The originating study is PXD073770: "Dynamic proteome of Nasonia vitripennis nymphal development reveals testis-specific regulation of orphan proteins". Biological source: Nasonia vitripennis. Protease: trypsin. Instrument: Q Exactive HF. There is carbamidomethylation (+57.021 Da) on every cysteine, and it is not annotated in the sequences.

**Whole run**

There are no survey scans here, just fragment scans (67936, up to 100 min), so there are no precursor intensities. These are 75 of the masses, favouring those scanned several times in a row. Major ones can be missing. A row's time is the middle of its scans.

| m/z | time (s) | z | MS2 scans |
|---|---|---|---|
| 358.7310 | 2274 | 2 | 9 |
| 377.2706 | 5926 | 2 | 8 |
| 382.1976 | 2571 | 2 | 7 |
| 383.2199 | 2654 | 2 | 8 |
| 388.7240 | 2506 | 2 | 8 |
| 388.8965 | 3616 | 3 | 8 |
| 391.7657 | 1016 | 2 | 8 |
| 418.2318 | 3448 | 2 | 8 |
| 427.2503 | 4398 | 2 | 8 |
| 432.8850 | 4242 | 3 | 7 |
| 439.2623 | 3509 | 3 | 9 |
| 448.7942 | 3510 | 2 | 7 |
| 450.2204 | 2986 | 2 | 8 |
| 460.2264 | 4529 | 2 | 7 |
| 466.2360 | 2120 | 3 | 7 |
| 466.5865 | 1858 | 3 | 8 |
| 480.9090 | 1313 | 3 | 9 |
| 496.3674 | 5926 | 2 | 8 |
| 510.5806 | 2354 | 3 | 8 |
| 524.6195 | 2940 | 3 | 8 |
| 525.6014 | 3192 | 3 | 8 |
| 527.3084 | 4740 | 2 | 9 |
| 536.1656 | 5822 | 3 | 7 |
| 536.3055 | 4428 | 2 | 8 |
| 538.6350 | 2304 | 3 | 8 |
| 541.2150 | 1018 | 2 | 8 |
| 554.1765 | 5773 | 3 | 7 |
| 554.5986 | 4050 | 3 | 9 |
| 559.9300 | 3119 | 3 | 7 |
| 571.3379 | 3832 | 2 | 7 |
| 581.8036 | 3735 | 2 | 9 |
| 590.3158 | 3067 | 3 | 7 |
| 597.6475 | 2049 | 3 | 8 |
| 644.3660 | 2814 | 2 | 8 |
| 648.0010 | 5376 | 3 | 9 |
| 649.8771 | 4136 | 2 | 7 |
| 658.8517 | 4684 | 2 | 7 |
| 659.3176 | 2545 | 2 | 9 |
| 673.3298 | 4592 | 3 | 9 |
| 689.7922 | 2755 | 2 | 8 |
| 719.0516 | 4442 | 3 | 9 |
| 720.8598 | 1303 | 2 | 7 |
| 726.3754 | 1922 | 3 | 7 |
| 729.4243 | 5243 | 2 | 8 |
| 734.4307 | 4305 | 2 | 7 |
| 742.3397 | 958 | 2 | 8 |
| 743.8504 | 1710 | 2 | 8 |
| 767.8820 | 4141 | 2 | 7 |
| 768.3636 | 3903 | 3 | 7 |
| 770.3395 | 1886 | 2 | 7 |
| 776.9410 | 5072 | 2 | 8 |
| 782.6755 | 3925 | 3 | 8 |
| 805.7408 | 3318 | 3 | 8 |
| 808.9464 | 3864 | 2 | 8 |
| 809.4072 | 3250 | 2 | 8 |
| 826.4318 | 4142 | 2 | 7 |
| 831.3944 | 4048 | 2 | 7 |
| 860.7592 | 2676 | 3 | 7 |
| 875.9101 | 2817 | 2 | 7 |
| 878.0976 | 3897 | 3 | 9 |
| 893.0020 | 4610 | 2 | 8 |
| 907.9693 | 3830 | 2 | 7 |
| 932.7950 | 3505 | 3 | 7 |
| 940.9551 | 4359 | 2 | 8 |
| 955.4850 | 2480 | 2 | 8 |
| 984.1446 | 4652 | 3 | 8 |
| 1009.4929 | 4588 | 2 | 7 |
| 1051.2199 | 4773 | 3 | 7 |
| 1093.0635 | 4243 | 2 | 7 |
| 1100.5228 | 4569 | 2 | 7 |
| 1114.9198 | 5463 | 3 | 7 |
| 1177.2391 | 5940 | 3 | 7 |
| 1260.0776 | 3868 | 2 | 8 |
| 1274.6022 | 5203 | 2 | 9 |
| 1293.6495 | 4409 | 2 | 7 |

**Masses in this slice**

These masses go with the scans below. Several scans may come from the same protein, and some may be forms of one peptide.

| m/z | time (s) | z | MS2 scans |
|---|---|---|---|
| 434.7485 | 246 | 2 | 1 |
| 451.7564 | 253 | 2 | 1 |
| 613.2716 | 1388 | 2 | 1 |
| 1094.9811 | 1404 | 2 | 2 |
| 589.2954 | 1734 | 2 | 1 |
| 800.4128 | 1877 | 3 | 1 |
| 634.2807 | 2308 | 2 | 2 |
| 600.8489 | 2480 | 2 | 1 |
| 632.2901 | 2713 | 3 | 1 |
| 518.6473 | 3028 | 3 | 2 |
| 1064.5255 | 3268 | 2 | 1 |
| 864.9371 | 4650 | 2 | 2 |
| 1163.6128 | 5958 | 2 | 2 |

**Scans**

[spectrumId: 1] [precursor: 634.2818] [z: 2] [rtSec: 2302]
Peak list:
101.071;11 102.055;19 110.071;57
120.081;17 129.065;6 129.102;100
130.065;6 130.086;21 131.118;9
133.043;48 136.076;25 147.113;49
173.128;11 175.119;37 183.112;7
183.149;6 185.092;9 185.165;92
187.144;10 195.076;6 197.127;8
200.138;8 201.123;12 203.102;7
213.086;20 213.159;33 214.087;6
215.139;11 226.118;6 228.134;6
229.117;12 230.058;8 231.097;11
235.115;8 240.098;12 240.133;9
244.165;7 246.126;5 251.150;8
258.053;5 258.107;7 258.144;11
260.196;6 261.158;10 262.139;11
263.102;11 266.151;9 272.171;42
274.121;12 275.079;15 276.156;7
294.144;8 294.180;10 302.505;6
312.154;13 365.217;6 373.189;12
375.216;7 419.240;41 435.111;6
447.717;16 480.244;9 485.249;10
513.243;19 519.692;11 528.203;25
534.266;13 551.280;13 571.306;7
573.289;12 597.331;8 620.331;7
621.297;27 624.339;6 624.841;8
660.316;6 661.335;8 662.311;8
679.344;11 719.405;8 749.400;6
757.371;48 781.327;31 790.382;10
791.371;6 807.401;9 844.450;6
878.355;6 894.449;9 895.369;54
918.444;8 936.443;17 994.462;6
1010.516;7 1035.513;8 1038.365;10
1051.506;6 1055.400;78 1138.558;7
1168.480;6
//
Fragment assignments: y(1) = 175.12, y(2) = 272.17, y(3) = 419.24, y(4) = 534.27, y(5) = 621.30, y(6) = 781.33, y(7) = 895.37, y(8) = 1055.40, y(8)^2 = 528.20, y(9) = 1168.48, b(2) = 213.16, b(3) = 373.19, y(8)-NH3 = 1038.37, y(8)-NH3^2 = 519.69, a(2) = 185.17, int. CNC = 435.11, imm F = 120.08, imm C(cam) = 133.04
Peptide: VLCNCSDFPR (confidence 99%)
Protein: Tetratricopeptide repeat protein 14 homolog (A0A7M7G4F4)

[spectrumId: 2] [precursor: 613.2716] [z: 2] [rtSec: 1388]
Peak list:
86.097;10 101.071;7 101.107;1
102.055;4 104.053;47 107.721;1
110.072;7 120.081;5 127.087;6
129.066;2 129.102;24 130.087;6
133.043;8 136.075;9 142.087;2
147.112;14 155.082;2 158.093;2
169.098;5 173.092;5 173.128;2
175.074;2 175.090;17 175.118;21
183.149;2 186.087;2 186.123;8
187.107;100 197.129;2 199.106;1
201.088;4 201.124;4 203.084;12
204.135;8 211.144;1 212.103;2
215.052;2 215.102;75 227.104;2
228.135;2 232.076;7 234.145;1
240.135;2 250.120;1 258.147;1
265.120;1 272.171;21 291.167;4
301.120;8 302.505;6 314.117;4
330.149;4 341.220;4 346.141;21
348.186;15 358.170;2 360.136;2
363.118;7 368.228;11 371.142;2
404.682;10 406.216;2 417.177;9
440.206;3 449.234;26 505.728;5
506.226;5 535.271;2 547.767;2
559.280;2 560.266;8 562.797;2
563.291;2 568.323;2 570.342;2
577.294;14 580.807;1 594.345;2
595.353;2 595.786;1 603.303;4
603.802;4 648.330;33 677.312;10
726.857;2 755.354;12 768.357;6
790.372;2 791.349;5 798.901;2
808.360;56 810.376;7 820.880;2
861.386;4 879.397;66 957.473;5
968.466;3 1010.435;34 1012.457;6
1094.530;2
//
Fragment assignments: none
Peptide: unassigned

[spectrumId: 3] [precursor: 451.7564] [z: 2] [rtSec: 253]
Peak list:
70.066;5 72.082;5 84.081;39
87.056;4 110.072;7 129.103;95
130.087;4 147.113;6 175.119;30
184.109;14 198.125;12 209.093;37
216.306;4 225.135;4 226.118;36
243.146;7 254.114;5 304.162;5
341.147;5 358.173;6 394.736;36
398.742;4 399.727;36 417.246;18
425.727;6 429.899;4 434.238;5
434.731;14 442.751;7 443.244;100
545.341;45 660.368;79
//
Fragment assignments: y(1) = 175.12, y(2) = 304.16, y(3) = 417.25, y(4) = 545.34, y(5) = 660.37, y(6)^2 = 394.74, b(2) = 243.15, b(3) = 358.17, b(2)-H2O = 225.14, b(2)-NH3 = 226.12, b(3)-NH3 = 341.15, a(1) = 87.06, prec-H2O^2 = 442.75, prec-NH3^2 = 443.24, imm K-NH3 = 84.08
Peptide: NKDKLER (confidence 99%)
Protein: Tetratricopeptide repeat protein 14 homolog (A0A7M7G4F4)

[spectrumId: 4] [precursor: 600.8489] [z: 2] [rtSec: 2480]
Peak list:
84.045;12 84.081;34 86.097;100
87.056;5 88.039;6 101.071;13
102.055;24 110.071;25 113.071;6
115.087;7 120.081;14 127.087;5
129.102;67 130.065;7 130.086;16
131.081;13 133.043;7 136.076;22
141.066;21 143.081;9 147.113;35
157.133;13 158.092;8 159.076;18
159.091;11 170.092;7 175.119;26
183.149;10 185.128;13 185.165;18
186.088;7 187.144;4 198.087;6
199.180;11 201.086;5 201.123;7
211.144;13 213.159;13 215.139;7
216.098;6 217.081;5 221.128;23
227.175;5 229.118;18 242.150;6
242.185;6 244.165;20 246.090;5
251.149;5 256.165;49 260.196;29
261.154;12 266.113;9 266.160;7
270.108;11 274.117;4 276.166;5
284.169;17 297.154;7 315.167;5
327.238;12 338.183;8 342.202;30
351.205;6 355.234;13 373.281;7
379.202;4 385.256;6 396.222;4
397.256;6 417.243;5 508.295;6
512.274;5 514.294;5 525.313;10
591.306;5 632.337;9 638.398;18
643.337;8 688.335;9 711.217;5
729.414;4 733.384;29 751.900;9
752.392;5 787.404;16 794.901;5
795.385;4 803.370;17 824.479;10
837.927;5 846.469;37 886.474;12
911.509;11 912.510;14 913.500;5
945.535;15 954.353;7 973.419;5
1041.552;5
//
Fragment assignments: y(1) = 147.11, y(2) = 261.15, y(6) = 632.34, y(7) = 733.38, y(8) = 846.47, y(9) = 945.54, b(2) = 143.08, b(3) = 256.17, b(4) = 355.23, y(1)-H2O = 129.10, y(1)-NH3 = 130.09, a(2) = 115.09, a(4) = 327.24, imm K-NH3 = 84.08, imm L/I = 86.10, imm N = 87.06
Peptide: AALVLTSNAVNK (confidence 99%)
Protein: Iron-sulfur cluster assembly 1 homolog, mitochondrial (A0A7M7QJI4)
Probable co-eluting peptide: GTESWIQLHK/2 at m/z 599.82, with b(2) = 159.08, y(2) = 284.17, y(3) = 397.26, y(4) = 525.31, y(5) = 638.40, y(6) = 824.48, y(7) = 911.51

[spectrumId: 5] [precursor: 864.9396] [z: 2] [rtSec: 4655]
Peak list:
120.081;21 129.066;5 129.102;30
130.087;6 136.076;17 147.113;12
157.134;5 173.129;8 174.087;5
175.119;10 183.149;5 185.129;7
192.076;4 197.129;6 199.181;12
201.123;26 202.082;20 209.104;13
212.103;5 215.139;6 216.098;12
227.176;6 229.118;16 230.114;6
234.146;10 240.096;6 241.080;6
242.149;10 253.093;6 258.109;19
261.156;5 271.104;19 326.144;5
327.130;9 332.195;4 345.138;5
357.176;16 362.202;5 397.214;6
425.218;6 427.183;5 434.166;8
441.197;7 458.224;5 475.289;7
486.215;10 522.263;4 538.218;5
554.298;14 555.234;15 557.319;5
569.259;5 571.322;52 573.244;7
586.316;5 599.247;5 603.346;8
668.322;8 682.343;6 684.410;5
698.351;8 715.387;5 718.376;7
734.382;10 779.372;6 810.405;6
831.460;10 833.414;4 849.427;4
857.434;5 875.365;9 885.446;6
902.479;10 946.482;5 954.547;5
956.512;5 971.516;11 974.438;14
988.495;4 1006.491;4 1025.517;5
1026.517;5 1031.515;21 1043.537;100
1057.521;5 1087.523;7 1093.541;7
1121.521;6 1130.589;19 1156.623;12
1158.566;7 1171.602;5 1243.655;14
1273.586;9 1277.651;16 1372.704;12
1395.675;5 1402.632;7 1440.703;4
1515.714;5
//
Fragment assignments: y(1) = 147.11, y(2) = 234.15, y(3) = 362.20, y(4) = 475.29, y(5) = 603.35, y(6) = 718.38, y(7) = 831.46, y(8) = 946.48, y(9) = 1043.54, y(9)^2 = 522.26, y(10) = 1156.62, y(11) = 1243.66, y(12) = 1372.70, b(2) = 229.12, b(3) = 357.18, b(4) = 486.22, b(5) = 573.24, y(1)-H2O = 129.10, y(1)-NH3 = 130.09, y(5)-NH3 = 586.32, y(9)-H2O = 1025.52, y(9)-NH3 = 1026.52, b(5)-H2O = 555.23, b(6)-H2O = 668.32, a(2) = 201.12, a(4) = 458.22, int. QES-H2O = 327.13, int. QES = 345.14, int. PDLD = 441.20, int. PDLDQ = 569.26, int. PDLDQL = 682.34
Peptide: DLQESLPDLDQLQSK (confidence 99%)
Protein: Tetratricopeptide repeat protein 14 homolog (A0A7M7G4F4)

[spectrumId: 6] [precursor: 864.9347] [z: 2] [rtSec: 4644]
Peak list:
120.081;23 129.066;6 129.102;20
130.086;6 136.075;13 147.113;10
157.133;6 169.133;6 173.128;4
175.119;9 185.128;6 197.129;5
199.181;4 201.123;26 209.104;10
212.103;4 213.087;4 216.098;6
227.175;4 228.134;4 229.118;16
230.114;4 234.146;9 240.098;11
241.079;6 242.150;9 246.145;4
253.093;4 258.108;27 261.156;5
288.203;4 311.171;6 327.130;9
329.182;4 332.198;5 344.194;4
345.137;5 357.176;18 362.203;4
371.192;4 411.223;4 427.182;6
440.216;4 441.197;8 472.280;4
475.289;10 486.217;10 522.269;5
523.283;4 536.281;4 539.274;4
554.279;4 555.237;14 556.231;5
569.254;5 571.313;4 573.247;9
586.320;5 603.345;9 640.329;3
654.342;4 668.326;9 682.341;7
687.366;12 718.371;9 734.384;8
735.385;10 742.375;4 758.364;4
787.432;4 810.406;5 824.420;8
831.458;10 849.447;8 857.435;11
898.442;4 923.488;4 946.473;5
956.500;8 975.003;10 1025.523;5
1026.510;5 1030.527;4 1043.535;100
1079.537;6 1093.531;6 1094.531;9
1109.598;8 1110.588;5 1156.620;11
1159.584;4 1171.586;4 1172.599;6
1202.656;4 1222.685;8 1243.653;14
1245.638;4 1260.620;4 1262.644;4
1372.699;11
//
The same precursor as scan 5 and at about the same time. Shared peaks include scan 5's y(6), y(7), y(8), y(9), y(9)^2, y(10), y(11) and y(12).
Fragment assignments: y(1) = 147.11, y(2) = 234.15, y(3) = 362.20, y(4) = 475.29, y(5) = 603.35, y(6) = 718.37, y(7) = 831.46, y(8) = 946.47, y(9) = 1043.54, y(9)^2 = 522.27, y(10) = 1156.62, y(11) = 1243.65, y(12) = 1372.70, b(2) = 229.12, b(3) = 357.18, b(4) = 486.22, b(5) = 573.25, y(1)-H2O = 129.10, y(1)-NH3 = 130.09, y(3)-H2O = 344.19, y(5)-NH3 = 586.32, y(9)-H2O = 1025.52, y(9)-NH3 = 1026.51, y(13)-NH3^2 = 742.38, b(5)-H2O = 555.24, b(5)-NH3 = 556.23, b(6)-H2O = 668.33, a(2) = 201.12, a(3) = 329.18, int. PD = 213.09, int. QS = 216.10, int. QE-CO = 230.11, int. QE-H2O = 240.10, int. LQ = 242.15, int. QE = 258.11, int. QES-H2O = 327.13, int. QES = 345.14, int. LQE = 371.19, int. PDLD = 441.20, int. PDLDQ = 569.25, int. PDLDQL = 682.34
Peptide: DLQESLPDLDQLQSK (confidence 99%)
Protein: Tetratricopeptide repeat protein 14 homolog (A0A7M7G4F4)
Probable co-eluting peptide: AIFASGSPFDPVNYGGK/2 at m/z 863.93, with b(2) = 185.13, y(3) = 261.16, b(3) = 332.20, y(7) = 734.38, y(10) = 1093.53

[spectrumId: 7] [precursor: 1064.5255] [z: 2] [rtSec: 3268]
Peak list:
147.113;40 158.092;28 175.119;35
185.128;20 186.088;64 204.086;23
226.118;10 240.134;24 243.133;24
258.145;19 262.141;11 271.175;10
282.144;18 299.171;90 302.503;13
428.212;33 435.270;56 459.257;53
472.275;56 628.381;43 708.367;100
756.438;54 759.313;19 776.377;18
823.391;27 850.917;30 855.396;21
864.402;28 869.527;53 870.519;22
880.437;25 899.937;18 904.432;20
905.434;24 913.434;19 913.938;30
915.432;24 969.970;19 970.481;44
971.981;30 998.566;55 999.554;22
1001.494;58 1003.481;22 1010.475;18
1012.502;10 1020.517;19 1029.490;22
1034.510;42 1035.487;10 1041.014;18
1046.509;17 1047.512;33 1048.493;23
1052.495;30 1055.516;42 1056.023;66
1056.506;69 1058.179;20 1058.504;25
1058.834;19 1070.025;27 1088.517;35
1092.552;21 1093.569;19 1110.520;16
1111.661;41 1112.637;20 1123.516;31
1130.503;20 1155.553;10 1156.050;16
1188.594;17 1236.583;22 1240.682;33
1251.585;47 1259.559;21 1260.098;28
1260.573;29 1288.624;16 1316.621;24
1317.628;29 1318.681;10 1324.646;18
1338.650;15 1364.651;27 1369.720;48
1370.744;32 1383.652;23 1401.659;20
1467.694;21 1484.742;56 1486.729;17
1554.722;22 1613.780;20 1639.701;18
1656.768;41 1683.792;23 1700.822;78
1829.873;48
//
Fragment assignments: y(1) = 147.11, y(2) = 262.14, y(4) = 472.28, y(5) = 628.38, y(6) = 756.44, y(7) = 869.53, y(8) = 998.57, y(9) = 1111.66, y(10) = 1240.68, y(11) = 1369.72, y(12) = 1484.74, y(13) = 1613.78, y(14) = 1700.82, y(14)^2 = 850.92, y(15) = 1829.87, y(15)^2 = 915.43, y(16)^2 = 971.98, b(2) = 186.09, b(3) = 299.17, b(4) = 428.21, b(7) = 759.31, b(10) = 1130.50, b(14) = 1656.77, y(14)-NH3 = 1683.79, b(3)-NH3 = 282.14, a(2) = 158.09, a(3) = 271.18, prec-H2O^2 = 1055.52, prec-NH3^2 = 1056.02
Peptide: NALESEDEELEIQRPLDK (confidence 99%)
Protein: Tetratricopeptide repeat protein 14 homolog (A0A7M7G4F4)

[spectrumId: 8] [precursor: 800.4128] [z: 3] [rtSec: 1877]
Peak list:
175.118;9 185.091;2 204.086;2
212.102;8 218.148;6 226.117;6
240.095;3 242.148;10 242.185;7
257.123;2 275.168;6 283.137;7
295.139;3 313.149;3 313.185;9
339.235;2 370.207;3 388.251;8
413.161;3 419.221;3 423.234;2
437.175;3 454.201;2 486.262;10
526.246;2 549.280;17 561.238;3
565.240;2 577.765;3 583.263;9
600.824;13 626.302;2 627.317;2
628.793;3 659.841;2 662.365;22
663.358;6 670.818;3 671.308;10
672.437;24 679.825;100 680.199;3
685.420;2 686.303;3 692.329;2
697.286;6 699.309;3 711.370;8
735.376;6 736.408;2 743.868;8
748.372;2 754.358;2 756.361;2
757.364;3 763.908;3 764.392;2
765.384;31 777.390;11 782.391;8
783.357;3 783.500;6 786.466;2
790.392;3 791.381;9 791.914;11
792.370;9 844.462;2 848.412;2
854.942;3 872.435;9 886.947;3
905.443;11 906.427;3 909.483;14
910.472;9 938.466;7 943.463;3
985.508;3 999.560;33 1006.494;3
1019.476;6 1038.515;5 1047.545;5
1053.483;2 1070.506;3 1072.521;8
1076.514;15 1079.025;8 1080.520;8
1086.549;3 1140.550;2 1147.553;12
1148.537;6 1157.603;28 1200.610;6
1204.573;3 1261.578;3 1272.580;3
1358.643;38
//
Fragment assignments: y(4) = 486.26, y(6) = 711.37, y(8) = 909.48, y(9) = 1072.52, y(10) = 1200.61, y(10)^2 = 600.82, y(15)^2 = 886.95, y(18)^2 = 1079.03, b(2) = 242.15, b(3) = 370.21, y(15)-CH4SO^2 = 854.94, y(17)-NH3^2 = 1006.49, y(18)-NH3^2 = 1070.51
Peptide: IQQQQSQM[+15.9949]PIKYPTPQPQNK isolated at M+1 (confidence 60%)
Protein: Tetratricopeptide repeat protein 14 homolog (A0A7M7G4F4), if the peptide is right

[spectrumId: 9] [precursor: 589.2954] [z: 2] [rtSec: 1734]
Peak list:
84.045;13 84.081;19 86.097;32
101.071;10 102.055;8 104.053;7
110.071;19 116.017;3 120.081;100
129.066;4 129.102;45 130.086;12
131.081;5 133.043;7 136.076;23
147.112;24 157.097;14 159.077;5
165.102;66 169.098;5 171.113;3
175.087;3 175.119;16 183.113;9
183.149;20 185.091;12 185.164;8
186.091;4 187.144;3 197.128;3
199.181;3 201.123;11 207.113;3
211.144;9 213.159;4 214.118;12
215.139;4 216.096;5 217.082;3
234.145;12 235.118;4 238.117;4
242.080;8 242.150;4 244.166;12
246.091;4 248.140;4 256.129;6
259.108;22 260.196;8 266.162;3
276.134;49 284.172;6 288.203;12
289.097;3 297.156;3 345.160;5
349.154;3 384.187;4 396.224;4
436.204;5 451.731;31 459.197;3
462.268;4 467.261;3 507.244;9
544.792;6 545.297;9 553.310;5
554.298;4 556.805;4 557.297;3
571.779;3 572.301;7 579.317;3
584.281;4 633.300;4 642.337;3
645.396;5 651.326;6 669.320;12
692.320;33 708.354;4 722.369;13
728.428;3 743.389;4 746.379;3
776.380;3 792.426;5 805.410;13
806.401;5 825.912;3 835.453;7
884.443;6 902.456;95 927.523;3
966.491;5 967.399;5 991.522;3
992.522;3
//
Fragment assignments: y(1) = 147.11, y(2) = 234.15, y(4) = 436.20, y(5) = 507.24, y(7) = 692.32, y(8) = 805.41, y(9) = 902.46, y(9)^2 = 451.73, b(2) = 276.13, y(1)-H2O = 129.10, y(1)-NH3 = 130.09, y(9)-H2O = 884.44, b(2)-NH3 = 259.11, a(2) = 248.14, int. AS-CO = 131.08, int. AS = 159.08, int. IG = 171.11, int. PI-CO = 183.15, int. PI = 211.14, int. QPIG = 396.22, int. PIGQA = 467.26, imm Q-NH3 = 84.05, imm K-NH3 = 84.08, imm L/I = 86.10, imm Q = 101.07, imm F = 120.08
Peptide: FQPIGQASDSK (confidence 99%)
Protein: Tetratricopeptide repeat protein 14 homolog (A0A7M7G4F4)
Probable co-eluting peptide: SPAQM[+15.9949]GNTLLK/2 at m/z 588.31, with b(2) = 185.09, b(3) = 256.13, y(2) = 260.20, b(4) = 384.19, y(6) = 645.40, y(7) = 792.43, y(9) = 991.52

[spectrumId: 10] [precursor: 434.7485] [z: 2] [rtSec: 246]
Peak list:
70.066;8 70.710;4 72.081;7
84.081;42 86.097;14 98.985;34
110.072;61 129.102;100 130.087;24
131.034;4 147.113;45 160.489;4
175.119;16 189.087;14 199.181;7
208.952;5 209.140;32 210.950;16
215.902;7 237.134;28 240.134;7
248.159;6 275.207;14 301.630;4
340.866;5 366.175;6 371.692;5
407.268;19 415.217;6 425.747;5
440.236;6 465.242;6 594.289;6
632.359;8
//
Fragment assignments: y(1) = 147.11, y(2) = 275.21, y(5) = 632.36, b(2) = 237.13, b(3) = 366.18, b(4) = 465.24, b(5) = 594.29, y(1)-H2O = 129.10, y(1)-NH3 = 130.09, a(2) = 209.14, imm V = 72.08, imm K-NH3 = 84.08, imm H = 110.07
Peptide: HVEVEKK (confidence 99%)
Protein: Tetratricopeptide repeat protein 14 homolog (A0A7M7G4F4)

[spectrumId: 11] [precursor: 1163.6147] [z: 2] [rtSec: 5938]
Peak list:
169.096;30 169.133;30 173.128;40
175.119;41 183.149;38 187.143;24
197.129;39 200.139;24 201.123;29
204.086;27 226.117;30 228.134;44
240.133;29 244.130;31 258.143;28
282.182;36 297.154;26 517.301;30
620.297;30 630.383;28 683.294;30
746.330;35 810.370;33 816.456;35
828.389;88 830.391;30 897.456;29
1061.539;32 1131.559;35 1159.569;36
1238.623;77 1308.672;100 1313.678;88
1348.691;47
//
Fragment assignments: none
Peptide: none found

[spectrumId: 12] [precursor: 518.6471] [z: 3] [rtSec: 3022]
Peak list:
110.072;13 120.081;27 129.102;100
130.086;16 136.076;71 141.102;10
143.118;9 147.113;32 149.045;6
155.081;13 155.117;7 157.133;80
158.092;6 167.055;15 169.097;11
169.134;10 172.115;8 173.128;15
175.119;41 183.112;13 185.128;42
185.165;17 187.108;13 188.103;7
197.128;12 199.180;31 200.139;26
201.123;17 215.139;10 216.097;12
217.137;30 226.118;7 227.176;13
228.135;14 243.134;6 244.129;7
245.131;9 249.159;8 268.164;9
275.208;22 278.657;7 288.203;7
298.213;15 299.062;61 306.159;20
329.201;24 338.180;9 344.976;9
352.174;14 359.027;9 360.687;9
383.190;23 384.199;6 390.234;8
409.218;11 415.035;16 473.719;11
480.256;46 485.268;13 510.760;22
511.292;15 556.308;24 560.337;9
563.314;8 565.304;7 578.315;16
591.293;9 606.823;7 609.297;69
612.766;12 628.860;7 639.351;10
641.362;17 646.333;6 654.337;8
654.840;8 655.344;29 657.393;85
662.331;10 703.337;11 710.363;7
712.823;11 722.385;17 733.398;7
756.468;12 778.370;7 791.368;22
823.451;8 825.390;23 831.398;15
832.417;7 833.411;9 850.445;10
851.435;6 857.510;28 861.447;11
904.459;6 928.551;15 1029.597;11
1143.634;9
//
Fragment assignments: y(1) = 147.11, y(2) = 275.21, y(3) = 390.23, y(5) = 560.34, y(6) = 657.39, y(6)^2 = 329.20, y(7) = 756.47, y(8) = 857.51, y(9) = 928.55, y(10) = 1029.60, y(11) = 1143.63, y(12)^2 = 628.86, b(2) = 185.13, b(3) = 298.21, y(1)-H2O = 129.10, y(1)-NH3 = 130.09, y(3)-NH3^2 = 187.11, y(11)-H2O^2 = 563.31, a(2) = 157.13, int. VPA = 268.16, int. PAVD = 383.19
Peptide: ALILNTATVPAVDKK (confidence 99%)
Protein: Tetratricopeptide repeat protein 14 homolog (A0A7M7G4F4)

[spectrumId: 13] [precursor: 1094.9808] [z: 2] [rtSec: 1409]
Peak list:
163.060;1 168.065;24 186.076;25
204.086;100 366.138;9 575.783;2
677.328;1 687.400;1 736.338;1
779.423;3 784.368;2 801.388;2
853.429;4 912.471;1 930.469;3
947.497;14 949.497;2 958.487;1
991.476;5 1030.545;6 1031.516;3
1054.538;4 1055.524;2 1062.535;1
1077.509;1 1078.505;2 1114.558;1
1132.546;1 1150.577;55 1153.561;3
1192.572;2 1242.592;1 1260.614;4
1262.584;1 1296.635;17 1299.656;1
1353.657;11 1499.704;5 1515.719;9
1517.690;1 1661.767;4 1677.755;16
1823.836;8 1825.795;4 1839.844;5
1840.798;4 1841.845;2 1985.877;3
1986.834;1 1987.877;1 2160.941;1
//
Fragment assignments: none
Peptide: unidentified

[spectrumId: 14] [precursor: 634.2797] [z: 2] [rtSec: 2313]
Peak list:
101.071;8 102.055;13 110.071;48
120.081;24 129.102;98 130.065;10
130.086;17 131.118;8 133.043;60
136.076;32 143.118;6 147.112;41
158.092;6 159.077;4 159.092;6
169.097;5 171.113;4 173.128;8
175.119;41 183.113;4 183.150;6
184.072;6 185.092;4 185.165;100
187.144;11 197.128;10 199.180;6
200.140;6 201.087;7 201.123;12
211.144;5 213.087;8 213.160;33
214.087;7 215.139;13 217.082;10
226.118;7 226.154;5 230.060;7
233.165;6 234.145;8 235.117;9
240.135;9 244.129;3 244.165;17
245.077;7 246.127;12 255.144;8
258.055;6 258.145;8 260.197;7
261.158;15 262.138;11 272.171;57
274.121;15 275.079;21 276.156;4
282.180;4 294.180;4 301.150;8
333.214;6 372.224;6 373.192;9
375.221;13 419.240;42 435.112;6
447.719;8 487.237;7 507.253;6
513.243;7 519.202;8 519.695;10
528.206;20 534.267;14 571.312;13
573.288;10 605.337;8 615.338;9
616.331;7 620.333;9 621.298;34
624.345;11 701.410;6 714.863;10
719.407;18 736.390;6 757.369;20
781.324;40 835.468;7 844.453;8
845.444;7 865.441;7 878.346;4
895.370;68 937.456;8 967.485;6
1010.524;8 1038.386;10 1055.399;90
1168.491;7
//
Same precursor as scan 1 and at about the same time. Recurring here: that scan's y(3), y(4), y(5), y(6), y(7), y(8), y(8)^2 and y(9).
Fragment assignments: y(1) = 175.12, y(2) = 272.17, y(3) = 419.24, y(4) = 534.27, y(5) = 621.30, y(6) = 781.32, y(7) = 895.37, y(8) = 1055.40, y(8)^2 = 528.21, y(9) = 1168.49, b(2) = 213.16, b(3) = 373.19, b(4) = 487.24, y(1)-NH3 = 158.09, y(2)-NH3 = 255.14, y(7)-NH3 = 878.35, y(8)-NH3 = 1038.39, y(8)-H2O^2 = 519.20, y(8)-NH3^2 = 519.70, a(2) = 185.17, int. LC-CO = 246.13, int. LC = 274.12, int. CN = 275.08, int. CNC = 435.11, imm F = 120.08, imm C(cam) = 133.04
Peptide: VLCNCSDFPR (confidence 99%)
Protein: Tetratricopeptide repeat protein 14 homolog (A0A7M7G4F4)

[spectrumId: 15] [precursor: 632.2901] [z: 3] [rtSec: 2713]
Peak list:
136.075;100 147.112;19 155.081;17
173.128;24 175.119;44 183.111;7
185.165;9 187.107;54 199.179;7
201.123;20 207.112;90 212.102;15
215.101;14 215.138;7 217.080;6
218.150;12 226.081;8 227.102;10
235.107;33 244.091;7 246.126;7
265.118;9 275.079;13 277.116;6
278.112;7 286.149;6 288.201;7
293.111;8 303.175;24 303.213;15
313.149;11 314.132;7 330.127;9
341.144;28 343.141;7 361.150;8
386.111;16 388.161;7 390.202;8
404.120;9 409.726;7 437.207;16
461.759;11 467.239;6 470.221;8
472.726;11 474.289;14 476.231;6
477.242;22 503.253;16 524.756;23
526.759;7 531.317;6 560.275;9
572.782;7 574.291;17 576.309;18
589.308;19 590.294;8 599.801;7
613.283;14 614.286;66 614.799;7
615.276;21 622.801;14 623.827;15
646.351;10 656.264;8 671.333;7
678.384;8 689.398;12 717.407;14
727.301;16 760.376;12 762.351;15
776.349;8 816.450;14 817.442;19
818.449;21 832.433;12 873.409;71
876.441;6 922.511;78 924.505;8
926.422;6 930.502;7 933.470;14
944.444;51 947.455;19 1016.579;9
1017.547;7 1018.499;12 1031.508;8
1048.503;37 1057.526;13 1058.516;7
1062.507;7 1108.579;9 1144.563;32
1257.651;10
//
Fragment assignments: y(1) = 147.11, y(2) = 218.15, y(4) = 476.23, y(5) = 613.28, y(6) = 776.35, y(7) = 873.41, y(7)^2 = 437.21, y(8) = 944.44, y(8)^2 = 472.73, y(9) = 1057.53, y(10) = 1144.56, y(10)^2 = 572.78, y(11) = 1257.65, b(2) = 235.11, y(2)-NH3 = 201.12, y(8)-H2O = 926.42, a(2) = 207.11, int. CLS-H2O = 343.14, int. CLS = 361.15, int. ENC-H2O = 386.11, int. NCL = 388.16, int. ENC = 404.12, int. PYHEE = 656.26, int. PYHEEA = 727.30, imm Y = 136.08
Peptide: AYENCLSIAPYHEEAK (confidence 99%)
Protein: Tetratricopeptide repeat protein 14 homolog (A0A7M7G4F4)
Probable co-eluting peptide: DVDDTKDWIR/2 at m/z 631.80, with y(1) = 175.12, b(2) = 215.10, y(2) = 288.20, b(3) = 330.13, y(4) = 589.31, y(6) = 818.45, y(7) = 933.47, y(8) = 1048.50

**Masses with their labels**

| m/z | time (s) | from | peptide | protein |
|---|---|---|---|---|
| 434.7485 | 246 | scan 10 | HVEVEKK | Tetratricopeptide repeat protein 14 homolog (A0A7M7G4F4) |
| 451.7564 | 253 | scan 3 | NKDKLER | Tetratricopeptide repeat protein 14 homolog (A0A7M7G4F4) |
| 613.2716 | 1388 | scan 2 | no label | - |
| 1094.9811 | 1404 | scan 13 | no label | - |
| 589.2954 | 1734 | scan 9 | FQPIGQASDSK | Tetratricopeptide repeat protein 14 homolog (A0A7M7G4F4) |
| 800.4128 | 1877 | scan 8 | IQQQQSQM[+15.9949]PIKYPTPQPQNK isolated at M+1 (uncertain) | Tetratricopeptide repeat protein 14 homolog (A0A7M7G4F4), if the peptide is right |
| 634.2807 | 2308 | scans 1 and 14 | VLCNCSDFPR | Tetratricopeptide repeat protein 14 homolog (A0A7M7G4F4) |
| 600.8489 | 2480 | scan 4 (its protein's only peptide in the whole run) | AALVLTSNAVNK | Iron-sulfur cluster assembly 1 homolog, mitochondrial (A0A7M7QJI4) (rests on one peptide) |
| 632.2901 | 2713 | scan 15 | AYENCLSIAPYHEEAK | Tetratricopeptide repeat protein 14 homolog (A0A7M7G4F4) |
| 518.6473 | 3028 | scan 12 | ALILNTATVPAVDKK | Tetratricopeptide repeat protein 14 homolog (A0A7M7G4F4) |
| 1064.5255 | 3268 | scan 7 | NALESEDEELEIQRPLDK | Tetratricopeptide repeat protein 14 homolog (A0A7M7G4F4) |
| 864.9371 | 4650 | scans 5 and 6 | DLQESLPDLDQLQSK | Tetratricopeptide repeat protein 14 homolog (A0A7M7G4F4) |
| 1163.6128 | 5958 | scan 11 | no label | - |

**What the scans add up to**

- Scans 1, 3, 5, 6, 7, 9, 10, 12, 14 and 15: 8 peptides of Tetratricopeptide repeat protein 14 homolog (A0A7M7G4F4). These scans cover residues 145-154, 163-177, 399-414, 630-636, 670-691, 826-843 and 929-939 of its 1348 residues. Scan 8 may belong here too.